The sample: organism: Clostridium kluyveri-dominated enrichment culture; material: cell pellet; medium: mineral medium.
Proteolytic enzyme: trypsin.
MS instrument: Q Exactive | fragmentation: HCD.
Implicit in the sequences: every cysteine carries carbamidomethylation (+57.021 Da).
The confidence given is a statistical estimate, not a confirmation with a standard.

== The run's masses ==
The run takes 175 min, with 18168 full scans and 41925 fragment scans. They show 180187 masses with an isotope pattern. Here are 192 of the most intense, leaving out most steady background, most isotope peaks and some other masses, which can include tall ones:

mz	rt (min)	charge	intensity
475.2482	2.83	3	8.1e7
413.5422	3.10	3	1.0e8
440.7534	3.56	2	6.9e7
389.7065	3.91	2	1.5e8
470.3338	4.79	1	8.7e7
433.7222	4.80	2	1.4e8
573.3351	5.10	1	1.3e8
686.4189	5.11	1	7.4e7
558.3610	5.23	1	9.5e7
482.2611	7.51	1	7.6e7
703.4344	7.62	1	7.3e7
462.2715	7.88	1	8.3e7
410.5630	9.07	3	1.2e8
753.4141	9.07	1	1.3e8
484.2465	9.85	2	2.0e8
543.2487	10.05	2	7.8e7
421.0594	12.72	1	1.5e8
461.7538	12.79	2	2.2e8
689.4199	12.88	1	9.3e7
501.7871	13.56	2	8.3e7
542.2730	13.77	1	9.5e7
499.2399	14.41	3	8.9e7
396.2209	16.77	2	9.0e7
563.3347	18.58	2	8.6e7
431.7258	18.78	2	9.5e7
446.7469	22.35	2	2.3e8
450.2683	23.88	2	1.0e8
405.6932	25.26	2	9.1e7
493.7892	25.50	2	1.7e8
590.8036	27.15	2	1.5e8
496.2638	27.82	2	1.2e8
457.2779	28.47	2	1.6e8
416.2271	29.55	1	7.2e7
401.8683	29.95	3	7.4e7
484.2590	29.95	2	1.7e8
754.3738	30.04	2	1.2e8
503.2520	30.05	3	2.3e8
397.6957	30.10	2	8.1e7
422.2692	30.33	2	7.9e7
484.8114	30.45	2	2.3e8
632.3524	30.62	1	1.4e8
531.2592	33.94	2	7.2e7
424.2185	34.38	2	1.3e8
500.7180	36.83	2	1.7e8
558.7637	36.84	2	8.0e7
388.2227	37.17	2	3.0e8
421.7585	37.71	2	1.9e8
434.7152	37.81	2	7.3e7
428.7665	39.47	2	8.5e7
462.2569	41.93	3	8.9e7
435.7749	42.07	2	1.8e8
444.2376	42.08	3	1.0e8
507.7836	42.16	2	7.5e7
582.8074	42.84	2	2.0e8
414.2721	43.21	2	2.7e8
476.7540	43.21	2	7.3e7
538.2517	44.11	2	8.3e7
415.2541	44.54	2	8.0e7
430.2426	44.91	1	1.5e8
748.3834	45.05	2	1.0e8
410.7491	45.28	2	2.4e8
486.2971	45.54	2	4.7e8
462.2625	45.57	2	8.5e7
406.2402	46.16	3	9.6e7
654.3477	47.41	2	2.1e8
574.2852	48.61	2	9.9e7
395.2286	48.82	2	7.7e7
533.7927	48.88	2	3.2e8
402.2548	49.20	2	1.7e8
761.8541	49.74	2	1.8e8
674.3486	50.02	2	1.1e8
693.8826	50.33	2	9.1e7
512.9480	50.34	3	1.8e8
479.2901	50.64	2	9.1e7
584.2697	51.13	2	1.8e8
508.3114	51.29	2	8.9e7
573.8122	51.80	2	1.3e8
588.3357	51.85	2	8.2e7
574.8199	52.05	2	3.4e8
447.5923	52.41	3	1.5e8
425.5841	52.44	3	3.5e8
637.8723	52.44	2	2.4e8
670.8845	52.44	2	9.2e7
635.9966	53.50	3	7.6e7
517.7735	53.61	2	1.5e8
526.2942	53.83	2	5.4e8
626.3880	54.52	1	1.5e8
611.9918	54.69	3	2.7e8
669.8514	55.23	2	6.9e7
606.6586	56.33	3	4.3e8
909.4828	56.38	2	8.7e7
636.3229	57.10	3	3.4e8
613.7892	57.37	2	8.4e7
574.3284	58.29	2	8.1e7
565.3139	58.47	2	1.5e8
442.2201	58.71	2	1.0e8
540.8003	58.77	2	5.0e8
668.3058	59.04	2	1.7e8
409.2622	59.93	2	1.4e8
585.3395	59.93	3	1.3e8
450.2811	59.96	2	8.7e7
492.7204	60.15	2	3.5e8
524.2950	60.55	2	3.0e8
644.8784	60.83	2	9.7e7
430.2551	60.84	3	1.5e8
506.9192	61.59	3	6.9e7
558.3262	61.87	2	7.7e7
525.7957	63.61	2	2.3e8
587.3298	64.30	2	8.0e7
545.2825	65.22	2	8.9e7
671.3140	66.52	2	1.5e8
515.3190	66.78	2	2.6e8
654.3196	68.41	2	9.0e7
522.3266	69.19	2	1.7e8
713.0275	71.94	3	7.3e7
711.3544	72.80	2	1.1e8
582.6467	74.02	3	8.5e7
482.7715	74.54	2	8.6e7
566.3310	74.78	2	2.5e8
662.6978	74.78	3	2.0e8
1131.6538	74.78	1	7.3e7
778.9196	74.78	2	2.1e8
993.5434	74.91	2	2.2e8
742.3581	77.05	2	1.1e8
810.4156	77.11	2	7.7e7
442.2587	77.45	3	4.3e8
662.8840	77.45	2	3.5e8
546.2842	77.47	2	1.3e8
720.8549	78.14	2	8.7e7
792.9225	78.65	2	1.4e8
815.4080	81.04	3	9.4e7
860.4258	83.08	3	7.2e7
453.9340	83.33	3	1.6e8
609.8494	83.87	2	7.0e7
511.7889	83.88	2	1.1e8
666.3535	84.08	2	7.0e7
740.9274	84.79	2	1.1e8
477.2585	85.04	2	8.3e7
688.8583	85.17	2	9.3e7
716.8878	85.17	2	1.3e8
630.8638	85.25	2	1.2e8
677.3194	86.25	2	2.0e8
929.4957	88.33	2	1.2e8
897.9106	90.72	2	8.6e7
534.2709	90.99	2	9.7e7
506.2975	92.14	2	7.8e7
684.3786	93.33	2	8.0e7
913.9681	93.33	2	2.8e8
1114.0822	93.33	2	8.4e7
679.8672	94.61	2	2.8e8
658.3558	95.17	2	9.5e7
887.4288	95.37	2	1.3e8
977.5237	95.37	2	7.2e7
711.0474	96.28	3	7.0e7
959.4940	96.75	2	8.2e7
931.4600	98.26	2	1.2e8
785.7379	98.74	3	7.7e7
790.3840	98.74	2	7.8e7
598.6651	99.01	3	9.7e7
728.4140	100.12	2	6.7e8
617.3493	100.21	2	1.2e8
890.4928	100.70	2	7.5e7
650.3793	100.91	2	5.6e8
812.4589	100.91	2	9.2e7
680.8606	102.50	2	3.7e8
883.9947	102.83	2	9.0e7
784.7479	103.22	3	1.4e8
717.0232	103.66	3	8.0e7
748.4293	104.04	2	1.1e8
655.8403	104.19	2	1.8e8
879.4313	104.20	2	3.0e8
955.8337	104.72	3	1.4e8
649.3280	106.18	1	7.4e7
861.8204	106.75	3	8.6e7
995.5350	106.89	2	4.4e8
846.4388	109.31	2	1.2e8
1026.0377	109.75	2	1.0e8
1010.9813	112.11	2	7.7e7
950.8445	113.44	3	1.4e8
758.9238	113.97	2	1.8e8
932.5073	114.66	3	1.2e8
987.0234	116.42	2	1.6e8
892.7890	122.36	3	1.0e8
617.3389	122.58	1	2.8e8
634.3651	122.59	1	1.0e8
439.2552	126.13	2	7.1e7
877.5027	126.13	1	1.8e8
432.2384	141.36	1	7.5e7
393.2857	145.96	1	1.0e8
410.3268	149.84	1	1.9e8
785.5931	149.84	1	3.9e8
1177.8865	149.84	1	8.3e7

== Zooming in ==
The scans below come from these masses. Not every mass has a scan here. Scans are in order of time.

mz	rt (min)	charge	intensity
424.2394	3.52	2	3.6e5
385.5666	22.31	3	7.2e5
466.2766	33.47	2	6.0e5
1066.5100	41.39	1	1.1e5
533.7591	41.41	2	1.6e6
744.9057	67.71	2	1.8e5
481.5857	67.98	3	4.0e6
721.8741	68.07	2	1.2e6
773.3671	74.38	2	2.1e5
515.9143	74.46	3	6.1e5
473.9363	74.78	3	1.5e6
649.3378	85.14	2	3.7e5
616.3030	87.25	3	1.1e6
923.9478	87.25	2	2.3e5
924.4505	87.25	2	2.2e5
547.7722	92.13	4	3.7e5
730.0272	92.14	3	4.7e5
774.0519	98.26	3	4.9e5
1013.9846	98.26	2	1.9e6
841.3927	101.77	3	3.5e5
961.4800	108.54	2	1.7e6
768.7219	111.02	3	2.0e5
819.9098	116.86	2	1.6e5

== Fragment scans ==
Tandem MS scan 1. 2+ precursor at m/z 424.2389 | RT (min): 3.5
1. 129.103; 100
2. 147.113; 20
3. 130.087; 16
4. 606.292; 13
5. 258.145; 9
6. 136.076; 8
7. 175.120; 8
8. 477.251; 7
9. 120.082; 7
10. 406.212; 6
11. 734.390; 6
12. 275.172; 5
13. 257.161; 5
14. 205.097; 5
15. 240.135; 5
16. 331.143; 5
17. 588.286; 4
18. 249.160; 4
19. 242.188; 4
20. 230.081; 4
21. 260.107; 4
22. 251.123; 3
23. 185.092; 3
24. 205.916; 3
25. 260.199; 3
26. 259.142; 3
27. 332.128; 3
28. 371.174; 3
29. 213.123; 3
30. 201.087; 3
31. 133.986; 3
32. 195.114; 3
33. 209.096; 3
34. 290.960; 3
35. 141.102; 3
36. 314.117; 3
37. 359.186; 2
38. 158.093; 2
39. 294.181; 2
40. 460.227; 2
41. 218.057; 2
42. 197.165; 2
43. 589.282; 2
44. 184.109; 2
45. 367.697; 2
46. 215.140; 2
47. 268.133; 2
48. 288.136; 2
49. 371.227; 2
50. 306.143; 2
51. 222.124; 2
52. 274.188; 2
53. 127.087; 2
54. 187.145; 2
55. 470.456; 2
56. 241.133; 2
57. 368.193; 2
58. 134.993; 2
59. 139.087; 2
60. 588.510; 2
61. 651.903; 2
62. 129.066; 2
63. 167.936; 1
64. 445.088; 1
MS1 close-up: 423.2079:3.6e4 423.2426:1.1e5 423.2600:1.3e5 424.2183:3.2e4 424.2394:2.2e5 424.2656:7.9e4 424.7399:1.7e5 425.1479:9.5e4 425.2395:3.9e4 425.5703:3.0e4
Annotation: y1 at 147.113; y2 at 275.172; y3 at 406.212; y4 at 477.251; y5 at 606.292; y6 at 734.390; y6++ at 367.697; b2 at 242.188; b3 at 371.227; y1-H2O at 129.103; y1-NH3 at 130.087; y2-H2O at 257.161; y2-NH3 at 258.145; y4-NH3 at 460.227; y5-H2O at 588.286; y6-NH3++ at 359.186; b4-NH3++ at 213.123; int. EAM-H2O at 314.117; int. AMQ at 331.143; int. EAM at 332.128
Call: LKEAMQK
Chance of being right: 0.99

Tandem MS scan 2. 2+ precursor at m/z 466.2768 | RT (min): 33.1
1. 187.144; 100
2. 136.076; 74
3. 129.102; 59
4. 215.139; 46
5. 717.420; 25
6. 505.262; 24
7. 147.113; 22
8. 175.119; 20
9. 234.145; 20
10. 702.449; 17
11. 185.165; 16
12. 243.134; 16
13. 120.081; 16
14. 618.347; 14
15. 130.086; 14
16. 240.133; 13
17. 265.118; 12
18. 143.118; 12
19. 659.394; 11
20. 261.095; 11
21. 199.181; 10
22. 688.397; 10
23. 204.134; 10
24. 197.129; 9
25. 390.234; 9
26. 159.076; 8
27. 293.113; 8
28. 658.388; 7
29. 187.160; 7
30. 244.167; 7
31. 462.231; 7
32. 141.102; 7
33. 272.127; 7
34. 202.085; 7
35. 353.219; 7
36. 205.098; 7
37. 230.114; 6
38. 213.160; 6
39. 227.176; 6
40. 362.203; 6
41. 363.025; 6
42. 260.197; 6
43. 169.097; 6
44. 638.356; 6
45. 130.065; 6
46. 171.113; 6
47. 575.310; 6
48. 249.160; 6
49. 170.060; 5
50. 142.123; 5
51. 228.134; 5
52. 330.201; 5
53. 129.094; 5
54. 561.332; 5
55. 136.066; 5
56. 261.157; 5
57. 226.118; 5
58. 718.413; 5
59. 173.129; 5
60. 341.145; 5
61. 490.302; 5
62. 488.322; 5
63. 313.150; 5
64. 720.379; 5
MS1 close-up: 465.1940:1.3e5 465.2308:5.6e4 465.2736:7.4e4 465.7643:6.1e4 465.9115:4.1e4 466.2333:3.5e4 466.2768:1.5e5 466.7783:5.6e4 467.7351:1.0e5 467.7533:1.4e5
Annotation: y1 at 147.113; y2 at 234.145; y4 at 390.234; y5 at 505.262; y6 at 618.347; y7 at 717.420; b2 at 215.139; y1-H2O at 129.102; y1-NH3 at 130.086; b2-H2O at 197.129; a2 at 187.144; int. N[Deamidated]GV at 272.127
Call: TIVIN[Deamidated]GVSK
Chance of being right: 0.99

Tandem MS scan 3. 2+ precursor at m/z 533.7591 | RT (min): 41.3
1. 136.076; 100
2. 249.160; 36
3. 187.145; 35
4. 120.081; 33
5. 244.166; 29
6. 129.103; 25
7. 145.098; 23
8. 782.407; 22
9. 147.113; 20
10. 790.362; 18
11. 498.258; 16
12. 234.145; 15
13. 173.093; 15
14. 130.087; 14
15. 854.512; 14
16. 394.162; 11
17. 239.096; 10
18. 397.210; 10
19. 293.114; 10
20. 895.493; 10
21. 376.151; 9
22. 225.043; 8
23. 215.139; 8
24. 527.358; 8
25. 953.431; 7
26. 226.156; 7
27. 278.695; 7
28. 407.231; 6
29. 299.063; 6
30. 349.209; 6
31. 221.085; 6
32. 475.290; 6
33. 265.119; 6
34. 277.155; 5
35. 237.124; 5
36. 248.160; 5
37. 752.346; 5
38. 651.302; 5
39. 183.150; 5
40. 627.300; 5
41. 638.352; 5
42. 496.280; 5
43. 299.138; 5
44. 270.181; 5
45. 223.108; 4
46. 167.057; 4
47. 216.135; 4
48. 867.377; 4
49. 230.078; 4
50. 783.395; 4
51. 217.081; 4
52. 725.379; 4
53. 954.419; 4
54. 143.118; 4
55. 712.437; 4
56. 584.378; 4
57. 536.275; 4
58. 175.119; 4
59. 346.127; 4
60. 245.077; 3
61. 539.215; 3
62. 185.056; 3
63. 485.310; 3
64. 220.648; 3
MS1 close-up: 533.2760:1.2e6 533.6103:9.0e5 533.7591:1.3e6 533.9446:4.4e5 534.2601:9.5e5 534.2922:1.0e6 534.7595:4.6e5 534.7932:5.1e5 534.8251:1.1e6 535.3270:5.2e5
Annotation: y1 at 147.113; y2 at 234.145; y3 at 397.210; y4 at 498.258; y5 at 627.300; y6 at 790.362; y7 at 953.431; b2 at 277.155; y1-H2O at 129.103; y1-NH3 at 130.087; y2-H2O at 216.135; a2 at 249.160; int. YET-H2O at 376.151; int. YET at 394.162; imm. Y at 136.076
Call: LYYETYSK
Chance of being right: 0.99

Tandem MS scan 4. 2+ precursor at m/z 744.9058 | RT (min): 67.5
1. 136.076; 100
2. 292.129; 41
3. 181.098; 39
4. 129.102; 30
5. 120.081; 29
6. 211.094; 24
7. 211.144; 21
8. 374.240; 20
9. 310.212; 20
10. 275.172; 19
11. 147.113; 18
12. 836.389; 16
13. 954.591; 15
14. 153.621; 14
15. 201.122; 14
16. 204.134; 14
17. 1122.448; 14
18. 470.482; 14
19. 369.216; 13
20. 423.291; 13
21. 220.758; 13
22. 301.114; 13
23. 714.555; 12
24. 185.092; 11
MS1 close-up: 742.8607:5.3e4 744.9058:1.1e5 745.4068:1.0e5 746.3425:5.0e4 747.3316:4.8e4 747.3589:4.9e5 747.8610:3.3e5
Annotation: y1 at 147.113; y2 at 204.134; y3 at 275.172; y4 at 374.240; y10 at 954.591; b2 at 292.129; y1-H2O at 129.102; int. PL at 211.144; int. QDG at 301.114; int. PLV at 310.212; int. GTPL at 369.216; imm. Y at 136.076
Call: YQQDGTPLVIVAGK
Chance of being right: 0.90

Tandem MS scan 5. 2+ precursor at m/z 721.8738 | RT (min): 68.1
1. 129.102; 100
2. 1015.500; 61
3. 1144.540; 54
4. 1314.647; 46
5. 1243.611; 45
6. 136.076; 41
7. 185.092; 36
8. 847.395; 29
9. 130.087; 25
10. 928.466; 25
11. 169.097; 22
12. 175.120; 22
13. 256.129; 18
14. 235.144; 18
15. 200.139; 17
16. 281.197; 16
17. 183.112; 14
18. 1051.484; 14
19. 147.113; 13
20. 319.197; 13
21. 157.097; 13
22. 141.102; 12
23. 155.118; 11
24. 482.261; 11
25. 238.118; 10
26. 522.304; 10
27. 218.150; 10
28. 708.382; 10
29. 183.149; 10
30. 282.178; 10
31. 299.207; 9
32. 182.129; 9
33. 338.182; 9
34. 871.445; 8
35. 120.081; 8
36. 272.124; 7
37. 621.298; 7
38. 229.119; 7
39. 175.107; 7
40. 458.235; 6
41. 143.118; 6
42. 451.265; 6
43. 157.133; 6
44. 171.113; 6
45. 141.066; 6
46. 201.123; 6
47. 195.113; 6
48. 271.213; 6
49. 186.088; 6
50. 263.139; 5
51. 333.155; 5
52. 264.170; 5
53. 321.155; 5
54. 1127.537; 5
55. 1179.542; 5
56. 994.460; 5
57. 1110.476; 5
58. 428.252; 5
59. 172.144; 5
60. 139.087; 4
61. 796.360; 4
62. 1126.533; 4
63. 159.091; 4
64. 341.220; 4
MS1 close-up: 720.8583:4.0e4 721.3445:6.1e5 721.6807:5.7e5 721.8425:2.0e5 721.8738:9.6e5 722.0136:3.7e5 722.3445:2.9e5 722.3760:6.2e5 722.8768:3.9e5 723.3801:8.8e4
Annotation: y1 at 175.120; y2 at 338.182; y3 at 451.265; y4 at 522.304; y5 at 708.382; y6 at 871.445; y7 at 928.466; y8 at 1015.500; y9 at 1144.540; y10 at 1243.611; y11 at 1314.647; b2 at 200.139; b3 at 299.207; b4 at 428.252; y2-NH3 at 321.155; y9-H2O at 1126.533; b2-H2O at 182.129; b2-NH3 at 183.112; b3-H2O at 281.197; b3-NH3 at 282.178; a2 at 172.144; a3 at 271.213; int. AV-CO at 143.118; int. AV at 171.113; int. VE-CO at 201.123; int. VE at 229.119; imm. Y at 136.076; imm. W at 159.091; y9-H2O 13C at 1127.537
Call: KAVESGYWALYR
Chance of being right: 0.99

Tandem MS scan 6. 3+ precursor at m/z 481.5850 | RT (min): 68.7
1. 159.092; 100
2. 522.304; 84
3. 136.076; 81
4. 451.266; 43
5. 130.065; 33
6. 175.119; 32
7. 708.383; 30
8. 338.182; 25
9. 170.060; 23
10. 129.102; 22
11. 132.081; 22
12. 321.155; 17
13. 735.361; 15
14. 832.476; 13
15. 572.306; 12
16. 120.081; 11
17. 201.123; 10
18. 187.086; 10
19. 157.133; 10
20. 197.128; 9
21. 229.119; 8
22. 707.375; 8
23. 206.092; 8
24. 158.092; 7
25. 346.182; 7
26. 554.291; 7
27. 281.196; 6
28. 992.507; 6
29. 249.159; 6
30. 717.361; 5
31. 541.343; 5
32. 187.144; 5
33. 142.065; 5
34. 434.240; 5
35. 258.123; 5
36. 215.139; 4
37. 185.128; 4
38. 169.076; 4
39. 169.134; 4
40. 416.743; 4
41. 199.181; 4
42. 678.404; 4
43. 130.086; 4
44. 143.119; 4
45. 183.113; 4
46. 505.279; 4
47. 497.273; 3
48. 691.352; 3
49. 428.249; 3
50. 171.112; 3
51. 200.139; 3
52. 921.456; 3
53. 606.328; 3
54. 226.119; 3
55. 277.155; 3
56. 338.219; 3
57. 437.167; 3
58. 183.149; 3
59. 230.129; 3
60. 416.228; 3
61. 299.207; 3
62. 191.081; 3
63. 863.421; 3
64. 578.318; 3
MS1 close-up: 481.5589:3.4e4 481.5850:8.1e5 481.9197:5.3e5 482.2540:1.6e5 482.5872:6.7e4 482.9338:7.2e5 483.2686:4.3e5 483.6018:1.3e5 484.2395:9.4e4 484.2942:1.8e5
Same neutral mass as scan 5, at another charge. The peaks in common include that scan's b2, b3, b4, y1, y2, y3, y4 and y5.
Annotation: y1 at 175.119; y2 at 338.182; y3 at 451.266; y4 at 522.304; y5 at 708.383; b2 at 200.139; b3 at 299.207; b4 at 428.249; b6 at 572.306; b7 at 735.361; y1-NH3 at 158.092; y2-NH3 at 321.155; y3-NH3 at 434.240; y4-NH3 at 505.279; y5-NH3 at 691.352; y5-NH3++ at 346.182; b2-NH3 at 183.113; b3-H2O at 281.196; b5-H2O at 497.273; b6-H2O at 554.291; b7-H2O at 717.361; a7 at 707.375; int. AV-CO at 143.119; int. AL-CO at 157.133; int. AV at 171.112; int. AL at 185.128; int. VE-CO at 201.123; int. VE at 229.119; int. WA-CO at 230.129; int. LY-CO at 249.159; int. WA at 258.123; int. LY at 277.155; int. ESGY at 437.167; imm. Y at 136.076; imm. W at 159.092
Call: KAVESGYWALYR
Chance of being right: 0.99

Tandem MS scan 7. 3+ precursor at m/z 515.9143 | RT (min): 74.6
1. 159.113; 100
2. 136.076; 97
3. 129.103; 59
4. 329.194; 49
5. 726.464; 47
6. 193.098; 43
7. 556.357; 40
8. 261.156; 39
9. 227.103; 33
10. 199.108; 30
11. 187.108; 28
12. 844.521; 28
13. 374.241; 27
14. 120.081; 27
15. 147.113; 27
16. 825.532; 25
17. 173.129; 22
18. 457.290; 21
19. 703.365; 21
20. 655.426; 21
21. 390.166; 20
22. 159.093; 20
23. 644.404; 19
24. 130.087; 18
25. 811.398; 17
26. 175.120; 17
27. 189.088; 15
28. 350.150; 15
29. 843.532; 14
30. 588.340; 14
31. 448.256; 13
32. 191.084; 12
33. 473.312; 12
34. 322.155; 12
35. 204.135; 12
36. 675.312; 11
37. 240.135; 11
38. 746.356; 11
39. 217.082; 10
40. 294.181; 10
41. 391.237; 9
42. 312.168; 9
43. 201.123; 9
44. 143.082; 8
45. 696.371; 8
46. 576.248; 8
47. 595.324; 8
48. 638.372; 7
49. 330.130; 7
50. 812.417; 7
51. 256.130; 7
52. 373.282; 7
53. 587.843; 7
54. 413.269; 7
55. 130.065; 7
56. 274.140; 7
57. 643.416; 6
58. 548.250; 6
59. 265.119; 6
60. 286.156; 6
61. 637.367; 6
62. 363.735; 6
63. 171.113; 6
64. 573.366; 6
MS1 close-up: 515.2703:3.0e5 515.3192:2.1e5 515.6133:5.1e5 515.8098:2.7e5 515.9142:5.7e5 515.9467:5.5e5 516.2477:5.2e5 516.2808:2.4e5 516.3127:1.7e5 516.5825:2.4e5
Annotation: y1 at 147.113; y2 at 204.135; y3 at 261.156; y4 at 374.241; y5 at 473.312; y6 at 588.340; y7 at 703.365; y1-H2O at 129.103; y1-NH3 at 130.087; y2-NH3 at 187.108; y6-NH3++ at 286.156; b2-H2O at 240.135; int. DDV at 330.130; imm. F at 120.081; imm. Y at 136.076
Call: EKGFYSMDDVIGGK
Chance of being right: 0.98
Likely also present: GSPEYWVAVVKPGR (3+, m/z 515.61): y1 at 175.120; y3 at 329.194; y4 at 457.290; y5 at 556.357; y6 at 655.426; y7 at 726.464; y8 at 825.532

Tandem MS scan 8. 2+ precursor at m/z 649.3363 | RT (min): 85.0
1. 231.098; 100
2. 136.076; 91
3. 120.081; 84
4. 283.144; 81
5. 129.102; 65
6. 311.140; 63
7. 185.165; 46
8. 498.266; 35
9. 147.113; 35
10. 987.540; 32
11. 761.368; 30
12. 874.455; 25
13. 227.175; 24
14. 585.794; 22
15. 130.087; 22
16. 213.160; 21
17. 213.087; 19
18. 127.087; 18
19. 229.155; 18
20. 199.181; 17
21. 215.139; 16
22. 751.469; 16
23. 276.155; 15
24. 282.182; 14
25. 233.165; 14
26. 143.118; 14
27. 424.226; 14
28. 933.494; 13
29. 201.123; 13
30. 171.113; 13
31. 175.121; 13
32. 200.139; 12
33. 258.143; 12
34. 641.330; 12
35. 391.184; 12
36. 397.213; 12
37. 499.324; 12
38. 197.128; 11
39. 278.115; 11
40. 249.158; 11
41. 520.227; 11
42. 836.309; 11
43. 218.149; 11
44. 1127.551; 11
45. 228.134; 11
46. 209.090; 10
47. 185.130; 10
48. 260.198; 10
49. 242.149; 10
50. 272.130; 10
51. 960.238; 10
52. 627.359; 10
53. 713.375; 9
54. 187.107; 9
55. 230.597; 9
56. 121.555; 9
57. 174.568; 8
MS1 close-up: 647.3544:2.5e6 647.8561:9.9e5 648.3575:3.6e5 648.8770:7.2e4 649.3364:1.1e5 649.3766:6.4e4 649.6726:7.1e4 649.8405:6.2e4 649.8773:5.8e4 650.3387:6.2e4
Annotation: y1 at 147.113; y2 at 276.155; y3 at 391.184; y4 at 520.227; y6 at 761.368; y7 at 874.455; y8 at 987.540; b2 at 311.140; b3 at 424.226; y1-H2O at 129.102; y1-NH3 at 130.087; y2-H2O at 258.143; a2 at 283.144; int. II-CO at 199.181; int. II at 227.175; int. LQ at 242.149; imm. F at 120.081; imm. Y at 136.076
Call: YFIILQEDEK
Chance of being right: 0.99

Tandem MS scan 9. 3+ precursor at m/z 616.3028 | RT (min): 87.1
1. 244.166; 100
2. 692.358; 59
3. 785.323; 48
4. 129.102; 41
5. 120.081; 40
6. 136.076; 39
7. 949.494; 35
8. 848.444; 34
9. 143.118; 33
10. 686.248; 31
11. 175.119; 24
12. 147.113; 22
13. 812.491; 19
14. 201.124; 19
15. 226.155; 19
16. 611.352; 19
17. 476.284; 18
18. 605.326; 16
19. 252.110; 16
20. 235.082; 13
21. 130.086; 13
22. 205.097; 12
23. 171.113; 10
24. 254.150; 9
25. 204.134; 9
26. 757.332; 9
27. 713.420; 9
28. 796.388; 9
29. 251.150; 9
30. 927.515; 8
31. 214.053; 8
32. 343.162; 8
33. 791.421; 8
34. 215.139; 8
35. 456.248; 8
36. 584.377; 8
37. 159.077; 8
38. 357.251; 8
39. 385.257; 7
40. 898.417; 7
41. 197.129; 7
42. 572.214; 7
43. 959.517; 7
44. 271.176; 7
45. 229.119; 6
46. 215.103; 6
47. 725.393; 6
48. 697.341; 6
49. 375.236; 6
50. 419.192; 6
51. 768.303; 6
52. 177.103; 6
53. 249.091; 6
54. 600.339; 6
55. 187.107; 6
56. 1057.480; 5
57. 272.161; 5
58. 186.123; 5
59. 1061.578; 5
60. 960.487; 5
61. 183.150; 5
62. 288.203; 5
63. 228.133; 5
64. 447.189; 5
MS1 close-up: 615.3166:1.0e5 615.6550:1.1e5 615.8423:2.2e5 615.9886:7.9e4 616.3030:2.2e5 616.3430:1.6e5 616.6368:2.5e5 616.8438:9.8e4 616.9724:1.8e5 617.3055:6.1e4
Annotation: y1 at 175.119; y2 at 288.203; y3 at 375.236; y4 at 476.284; y5 at 605.326; y6 at 692.358; y7 at 791.421; y8 at 848.444; y9 at 949.494; b2 at 252.110; b6 at 686.248; b7 at 785.323; b8 at 898.417; y2-NH3 at 271.176; b2-NH3 at 235.082; b7-NH3 at 768.303; a7 at 757.332; int. ITG-H2O at 254.150; int. ITG at 272.161; imm. F at 120.081
Call: NHGFDDVITGVSETSLR
Chance of being right: 0.99

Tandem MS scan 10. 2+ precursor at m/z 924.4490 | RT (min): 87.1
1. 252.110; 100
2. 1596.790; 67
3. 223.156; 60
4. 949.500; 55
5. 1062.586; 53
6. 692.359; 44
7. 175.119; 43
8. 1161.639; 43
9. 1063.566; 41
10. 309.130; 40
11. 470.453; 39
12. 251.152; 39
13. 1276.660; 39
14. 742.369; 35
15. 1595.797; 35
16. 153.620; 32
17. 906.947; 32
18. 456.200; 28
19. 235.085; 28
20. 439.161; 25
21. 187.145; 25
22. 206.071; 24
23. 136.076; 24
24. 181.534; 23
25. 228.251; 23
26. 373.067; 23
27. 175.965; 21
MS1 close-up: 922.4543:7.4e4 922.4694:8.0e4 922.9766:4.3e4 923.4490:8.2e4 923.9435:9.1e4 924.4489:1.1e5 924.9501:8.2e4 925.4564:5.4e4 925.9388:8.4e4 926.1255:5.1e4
Annotation: y1 at 175.119; y6 at 692.359; y9 at 949.500; y10 at 1062.586; y11 at 1161.639; y12 at 1276.660; y15 at 1595.797; b2 at 252.110; b3 at 309.130; b4 at 456.200; b2-NH3 at 235.085; y15 13C at 1596.790
Call: NHGFDDVITGVSETSLR with an M+1 precursor
Chance of being right: 0.99

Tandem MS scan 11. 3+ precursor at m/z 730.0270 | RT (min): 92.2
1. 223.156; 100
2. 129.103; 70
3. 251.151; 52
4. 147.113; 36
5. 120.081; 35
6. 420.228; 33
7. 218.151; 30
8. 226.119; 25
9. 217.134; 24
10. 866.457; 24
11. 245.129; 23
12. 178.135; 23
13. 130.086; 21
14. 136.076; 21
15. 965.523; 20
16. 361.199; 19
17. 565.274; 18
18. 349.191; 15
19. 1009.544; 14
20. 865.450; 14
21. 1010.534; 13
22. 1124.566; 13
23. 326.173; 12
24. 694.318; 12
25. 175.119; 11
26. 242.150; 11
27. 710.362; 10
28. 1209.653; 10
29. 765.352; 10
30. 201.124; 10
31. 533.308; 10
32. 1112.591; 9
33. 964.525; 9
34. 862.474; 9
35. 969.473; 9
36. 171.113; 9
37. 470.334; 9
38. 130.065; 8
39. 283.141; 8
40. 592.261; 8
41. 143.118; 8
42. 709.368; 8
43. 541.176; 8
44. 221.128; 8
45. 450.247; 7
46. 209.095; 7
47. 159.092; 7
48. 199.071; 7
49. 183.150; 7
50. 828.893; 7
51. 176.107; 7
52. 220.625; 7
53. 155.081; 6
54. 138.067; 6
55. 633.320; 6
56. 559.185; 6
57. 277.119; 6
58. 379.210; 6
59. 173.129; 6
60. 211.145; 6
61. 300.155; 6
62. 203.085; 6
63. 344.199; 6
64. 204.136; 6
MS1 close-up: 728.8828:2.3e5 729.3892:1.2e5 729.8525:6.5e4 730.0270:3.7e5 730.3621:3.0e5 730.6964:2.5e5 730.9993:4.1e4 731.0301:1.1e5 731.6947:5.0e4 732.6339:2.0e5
Annotation: y1 at 147.113; y2 at 218.151; y3 at 349.191; y4 at 420.228; y5 at 533.308; y8 at 862.474; y9 at 1009.544; y10 at 1124.566; y18++ at 969.473; b2 at 251.151; b3 at 379.210; b4 at 450.247; b5 at 565.274; b5++ at 283.141; b6 at 694.318; b7 at 765.352; y1-H2O at 129.103; y1-NH3 at 130.086; y2-NH3 at 201.124; b3-H2O at 361.199; a2 at 223.156; int. AM at 203.085; int. IQ at 242.150; imm. F at 120.081
Call: HIQADEAGNKDFSELIAMAK
Chance of being right: 0.99

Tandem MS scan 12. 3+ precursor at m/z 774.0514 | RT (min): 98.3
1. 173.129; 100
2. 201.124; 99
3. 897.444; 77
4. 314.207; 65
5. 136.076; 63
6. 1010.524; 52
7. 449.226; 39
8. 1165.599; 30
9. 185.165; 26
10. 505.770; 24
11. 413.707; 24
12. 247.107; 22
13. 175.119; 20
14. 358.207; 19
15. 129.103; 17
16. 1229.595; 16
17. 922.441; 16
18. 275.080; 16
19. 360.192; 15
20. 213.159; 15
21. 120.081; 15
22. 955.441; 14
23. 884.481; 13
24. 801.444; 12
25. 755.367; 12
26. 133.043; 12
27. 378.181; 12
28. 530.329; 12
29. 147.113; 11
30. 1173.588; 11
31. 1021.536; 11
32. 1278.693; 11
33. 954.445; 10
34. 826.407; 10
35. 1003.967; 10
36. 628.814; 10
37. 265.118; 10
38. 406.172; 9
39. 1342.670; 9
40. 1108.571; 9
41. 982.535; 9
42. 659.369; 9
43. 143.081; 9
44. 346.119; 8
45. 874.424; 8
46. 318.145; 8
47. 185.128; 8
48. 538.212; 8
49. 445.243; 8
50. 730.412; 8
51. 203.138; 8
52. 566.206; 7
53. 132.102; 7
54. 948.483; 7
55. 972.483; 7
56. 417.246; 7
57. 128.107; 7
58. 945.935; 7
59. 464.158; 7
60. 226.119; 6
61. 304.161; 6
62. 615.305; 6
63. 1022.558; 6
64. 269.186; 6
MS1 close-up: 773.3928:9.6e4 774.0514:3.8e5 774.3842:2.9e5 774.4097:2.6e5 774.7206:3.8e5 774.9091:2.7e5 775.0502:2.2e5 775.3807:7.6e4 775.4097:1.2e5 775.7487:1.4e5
Annotation: y1 at 175.119; y2 at 304.161; y3 at 417.246; y4 at 530.329; y5 at 659.369; y6 at 730.412; y7 at 801.444; y8 at 948.483; y11 at 1229.595; y11++ at 615.305; y12 at 1342.670; y17++ at 874.424; y18++ at 954.445; y19++ at 1003.967; b2 at 201.124; b3 at 314.207; y8-CH4SO at 884.481; y9-CH4SO at 1021.536; y10-CH4SO at 1108.571; y11-CH4SO at 1165.599; y18-CH4SO++ at 922.441; y18-NH3++ at 945.935; a2 at 173.129; int. AA at 143.081; int. LV-CO at 185.165; int. LV at 213.159; int. CGG at 275.080; int. CGGA at 346.119; imm. C(cam) at 133.043; imm. Y at 136.076
Call: SILVCGGAGYIGSHM[Oxidation]AAELLER
Chance of being right: 0.99

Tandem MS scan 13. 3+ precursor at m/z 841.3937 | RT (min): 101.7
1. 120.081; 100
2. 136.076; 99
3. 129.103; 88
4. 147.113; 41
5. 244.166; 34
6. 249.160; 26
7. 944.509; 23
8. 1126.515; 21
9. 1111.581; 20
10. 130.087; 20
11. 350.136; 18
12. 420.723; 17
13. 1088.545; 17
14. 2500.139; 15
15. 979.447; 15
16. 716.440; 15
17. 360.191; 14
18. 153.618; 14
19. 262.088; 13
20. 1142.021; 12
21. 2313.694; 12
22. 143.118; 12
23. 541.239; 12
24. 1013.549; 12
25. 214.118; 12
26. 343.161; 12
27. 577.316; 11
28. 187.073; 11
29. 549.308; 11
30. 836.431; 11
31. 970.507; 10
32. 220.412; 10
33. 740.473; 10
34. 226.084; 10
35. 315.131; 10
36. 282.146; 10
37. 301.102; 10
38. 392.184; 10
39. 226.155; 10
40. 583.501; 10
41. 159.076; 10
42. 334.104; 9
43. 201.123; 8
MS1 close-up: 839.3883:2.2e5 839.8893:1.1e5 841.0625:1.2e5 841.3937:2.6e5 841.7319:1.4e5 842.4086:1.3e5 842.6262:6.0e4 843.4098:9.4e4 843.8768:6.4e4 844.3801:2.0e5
Annotation: y1 at 147.113; y5 at 549.308; y8++ at 420.723; y10 at 1088.545; b8 at 979.447; b9 at 1126.515; y1-H2O at 129.103; y1-NH3 at 130.087; int. GEQ at 315.131; imm. F at 120.081; imm. Y at 136.076
Call: LKEGEQYMFFCTFPGHSALMK with an M+1 precursor
Chance of being right: 0.90

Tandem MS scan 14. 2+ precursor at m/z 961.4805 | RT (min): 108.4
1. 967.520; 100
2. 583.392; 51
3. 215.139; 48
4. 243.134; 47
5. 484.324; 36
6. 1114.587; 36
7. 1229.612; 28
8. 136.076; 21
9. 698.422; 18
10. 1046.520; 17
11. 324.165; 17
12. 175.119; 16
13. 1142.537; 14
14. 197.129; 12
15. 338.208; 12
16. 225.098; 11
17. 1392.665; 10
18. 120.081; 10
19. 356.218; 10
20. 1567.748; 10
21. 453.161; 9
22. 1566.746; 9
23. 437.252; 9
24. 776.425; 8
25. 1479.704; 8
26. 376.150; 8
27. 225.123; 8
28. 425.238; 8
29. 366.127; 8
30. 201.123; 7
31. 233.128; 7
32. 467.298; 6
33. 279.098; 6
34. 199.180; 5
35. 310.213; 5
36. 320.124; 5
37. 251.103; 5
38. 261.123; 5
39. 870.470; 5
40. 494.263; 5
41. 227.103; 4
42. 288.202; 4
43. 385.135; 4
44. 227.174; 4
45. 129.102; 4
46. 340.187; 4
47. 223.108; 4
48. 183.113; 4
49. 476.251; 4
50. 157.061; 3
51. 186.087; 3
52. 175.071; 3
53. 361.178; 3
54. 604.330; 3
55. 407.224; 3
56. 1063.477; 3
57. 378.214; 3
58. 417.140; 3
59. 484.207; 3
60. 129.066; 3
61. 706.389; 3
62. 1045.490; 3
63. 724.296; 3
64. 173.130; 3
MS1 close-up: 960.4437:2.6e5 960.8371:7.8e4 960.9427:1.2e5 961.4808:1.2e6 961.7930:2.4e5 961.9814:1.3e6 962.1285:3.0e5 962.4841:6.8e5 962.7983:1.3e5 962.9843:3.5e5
Annotation: y1 at 175.119; y2 at 288.202; y4 at 484.324; y5 at 583.392; y6 at 698.422; y8 at 870.470; y9 at 967.520; y10 at 1114.587; y11 at 1229.612; y13 at 1479.704; y14 at 1566.746; b2 at 243.134; b3 at 356.218; y4-NH3 at 467.298; b2-H2O at 225.123; b3-H2O at 338.208; b4-H2O at 425.238; a2 at 215.139; int. SS-H2O at 157.061; int. LS-CO at 173.130; int. SS at 175.071; int. LS-H2O at 183.113; int. VP at 197.129; int. LL-CO at 199.180; int. LS at 201.123; int. SY-CO at 223.108; int. LL at 227.174; int. SY at 251.103; int. YD at 279.098; int. PVI at 310.213; int. SYD at 366.127; int. PGDD at 385.135; int. SSYD at 453.161; int. PGDDV at 484.207; imm. F at 120.081; imm. Y at 136.076; y14 13C at 1567.748
Call: ELLSSYDFPGDDVPVIR
Chance of being right: 0.99

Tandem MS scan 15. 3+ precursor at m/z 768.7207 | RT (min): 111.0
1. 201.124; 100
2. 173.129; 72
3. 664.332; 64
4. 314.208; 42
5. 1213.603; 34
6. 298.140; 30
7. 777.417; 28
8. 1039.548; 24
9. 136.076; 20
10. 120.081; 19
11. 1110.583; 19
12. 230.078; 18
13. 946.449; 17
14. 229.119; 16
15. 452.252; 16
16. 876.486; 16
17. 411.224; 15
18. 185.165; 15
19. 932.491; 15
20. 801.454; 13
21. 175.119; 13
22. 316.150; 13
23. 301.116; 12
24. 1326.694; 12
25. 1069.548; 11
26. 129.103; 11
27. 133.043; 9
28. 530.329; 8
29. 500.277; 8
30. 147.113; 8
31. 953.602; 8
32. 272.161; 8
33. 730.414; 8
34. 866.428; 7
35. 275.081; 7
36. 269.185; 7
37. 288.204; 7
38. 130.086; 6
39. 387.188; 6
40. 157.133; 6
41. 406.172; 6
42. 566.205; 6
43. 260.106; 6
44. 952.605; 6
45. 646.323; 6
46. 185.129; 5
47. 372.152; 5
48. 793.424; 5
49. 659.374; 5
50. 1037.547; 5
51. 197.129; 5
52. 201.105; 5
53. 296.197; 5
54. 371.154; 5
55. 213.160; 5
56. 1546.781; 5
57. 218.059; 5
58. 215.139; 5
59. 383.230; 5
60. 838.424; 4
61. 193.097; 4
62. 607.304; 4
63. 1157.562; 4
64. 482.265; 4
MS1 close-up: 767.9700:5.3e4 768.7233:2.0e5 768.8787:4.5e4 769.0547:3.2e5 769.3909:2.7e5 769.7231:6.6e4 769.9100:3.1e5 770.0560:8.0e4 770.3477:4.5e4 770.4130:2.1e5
Against scan 12, this peptide measures about 15.99 Da lighter. Shared peaks include that scan's b2, b3, y1, y4, y5, y6 and y7. Moved by the same mass, divided by the ion's charge: scan 12's y8 to 932.491, y11 to 1213.603, y11++ to 607.304, y12 to 1326.694, y17++ to 866.428.
Annotation: y1 at 175.119; y4 at 530.329; y5 at 659.374; y6 at 730.414; y7 at 801.454; y8 at 932.491; y9 at 1069.548; y11 at 1213.603; y11++ at 607.304; y12 at 1326.694; y14 at 1546.781; y17++ at 866.428; y18++ at 946.449; b2 at 201.124; b3 at 314.208; b3-H2O at 296.197; a2 at 173.129; int. LV-CO at 185.165; int. LV at 213.160; int. CG at 218.059; int. VC at 260.106; int. CGG at 275.081; imm. C(cam) at 133.043; imm. Y at 136.076
Call: SILVCGGAGYIGSHMAAELLER
Chance of being right: 0.99

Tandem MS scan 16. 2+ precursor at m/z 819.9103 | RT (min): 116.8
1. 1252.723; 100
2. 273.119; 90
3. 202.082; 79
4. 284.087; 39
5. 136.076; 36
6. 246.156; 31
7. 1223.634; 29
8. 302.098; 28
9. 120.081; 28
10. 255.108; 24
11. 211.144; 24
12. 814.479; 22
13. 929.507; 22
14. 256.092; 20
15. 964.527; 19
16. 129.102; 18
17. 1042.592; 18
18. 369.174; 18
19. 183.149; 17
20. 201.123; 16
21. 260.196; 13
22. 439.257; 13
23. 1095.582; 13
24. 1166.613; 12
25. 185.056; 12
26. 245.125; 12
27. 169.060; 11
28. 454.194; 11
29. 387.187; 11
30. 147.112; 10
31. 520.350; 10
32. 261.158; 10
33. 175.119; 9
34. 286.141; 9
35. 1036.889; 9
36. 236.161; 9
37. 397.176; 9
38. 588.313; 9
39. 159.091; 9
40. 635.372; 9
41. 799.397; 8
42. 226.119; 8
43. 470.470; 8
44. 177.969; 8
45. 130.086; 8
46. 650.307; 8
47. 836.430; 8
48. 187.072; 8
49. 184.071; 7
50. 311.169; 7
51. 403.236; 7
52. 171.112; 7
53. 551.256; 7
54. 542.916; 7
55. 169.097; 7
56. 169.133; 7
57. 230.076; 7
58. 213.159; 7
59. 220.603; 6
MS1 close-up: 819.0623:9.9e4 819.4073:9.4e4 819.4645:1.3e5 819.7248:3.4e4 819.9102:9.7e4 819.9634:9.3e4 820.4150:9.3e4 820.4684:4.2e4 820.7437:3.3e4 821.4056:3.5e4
Annotation: y1 at 147.112; y2 at 260.196; y4 at 520.350; y5 at 635.372; y7++ at 439.257; y8 at 964.527; y9 at 1095.582; y10 at 1166.613; y11 at 1223.634; b2 at 187.072; b3 at 302.098; y1-H2O at 129.102; y1-NH3 at 130.086; b2-H2O at 169.060; b3-H2O at 284.087; b4-H2O at 397.176; b5-H2O at 454.194; int. GDI at 286.141; imm. F at 120.081
Call: EGDIGAMSLEDFILK with an M+1 precursor
Chance of being right: 0.99

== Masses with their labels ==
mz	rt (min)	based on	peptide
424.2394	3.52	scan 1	LKEAMQK
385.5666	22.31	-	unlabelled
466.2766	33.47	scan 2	TIVIN[Deamidated]GVSK
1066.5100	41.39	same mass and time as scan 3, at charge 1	LYYETYSK
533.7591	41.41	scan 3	LYYETYSK
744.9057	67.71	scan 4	YQQDGTPLVIVAGK
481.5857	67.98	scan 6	KAVESGYWALYR
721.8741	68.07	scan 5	KAVESGYWALYR
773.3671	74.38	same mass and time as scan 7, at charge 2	EKGFYSMDDVIGGK
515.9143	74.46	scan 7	EKGFYSMDDVIGGK
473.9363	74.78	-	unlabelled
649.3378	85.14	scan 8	YFIILQEDEK
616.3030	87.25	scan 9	NHGFDDVITGVSETSLR
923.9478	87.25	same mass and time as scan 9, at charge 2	NHGFDDVITGVSETSLR
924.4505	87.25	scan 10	NHGFDDVITGVSETSLR with an M+1 precursor
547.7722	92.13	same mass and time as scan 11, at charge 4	HIQADEAGNKDFSELIAMAK
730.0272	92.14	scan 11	HIQADEAGNKDFSELIAMAK
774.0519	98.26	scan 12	SILVCGGAGYIGSHM[Oxidation]AAELLER
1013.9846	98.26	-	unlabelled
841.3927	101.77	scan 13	LKEGEQYMFFCTFPGHSALMK with an M+1 precursor
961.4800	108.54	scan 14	ELLSSYDFPGDDVPVIR
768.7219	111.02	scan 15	SILVCGGAGYIGSHMAAELLER
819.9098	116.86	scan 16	EGDIGAMSLEDFILK with an M+1 precursor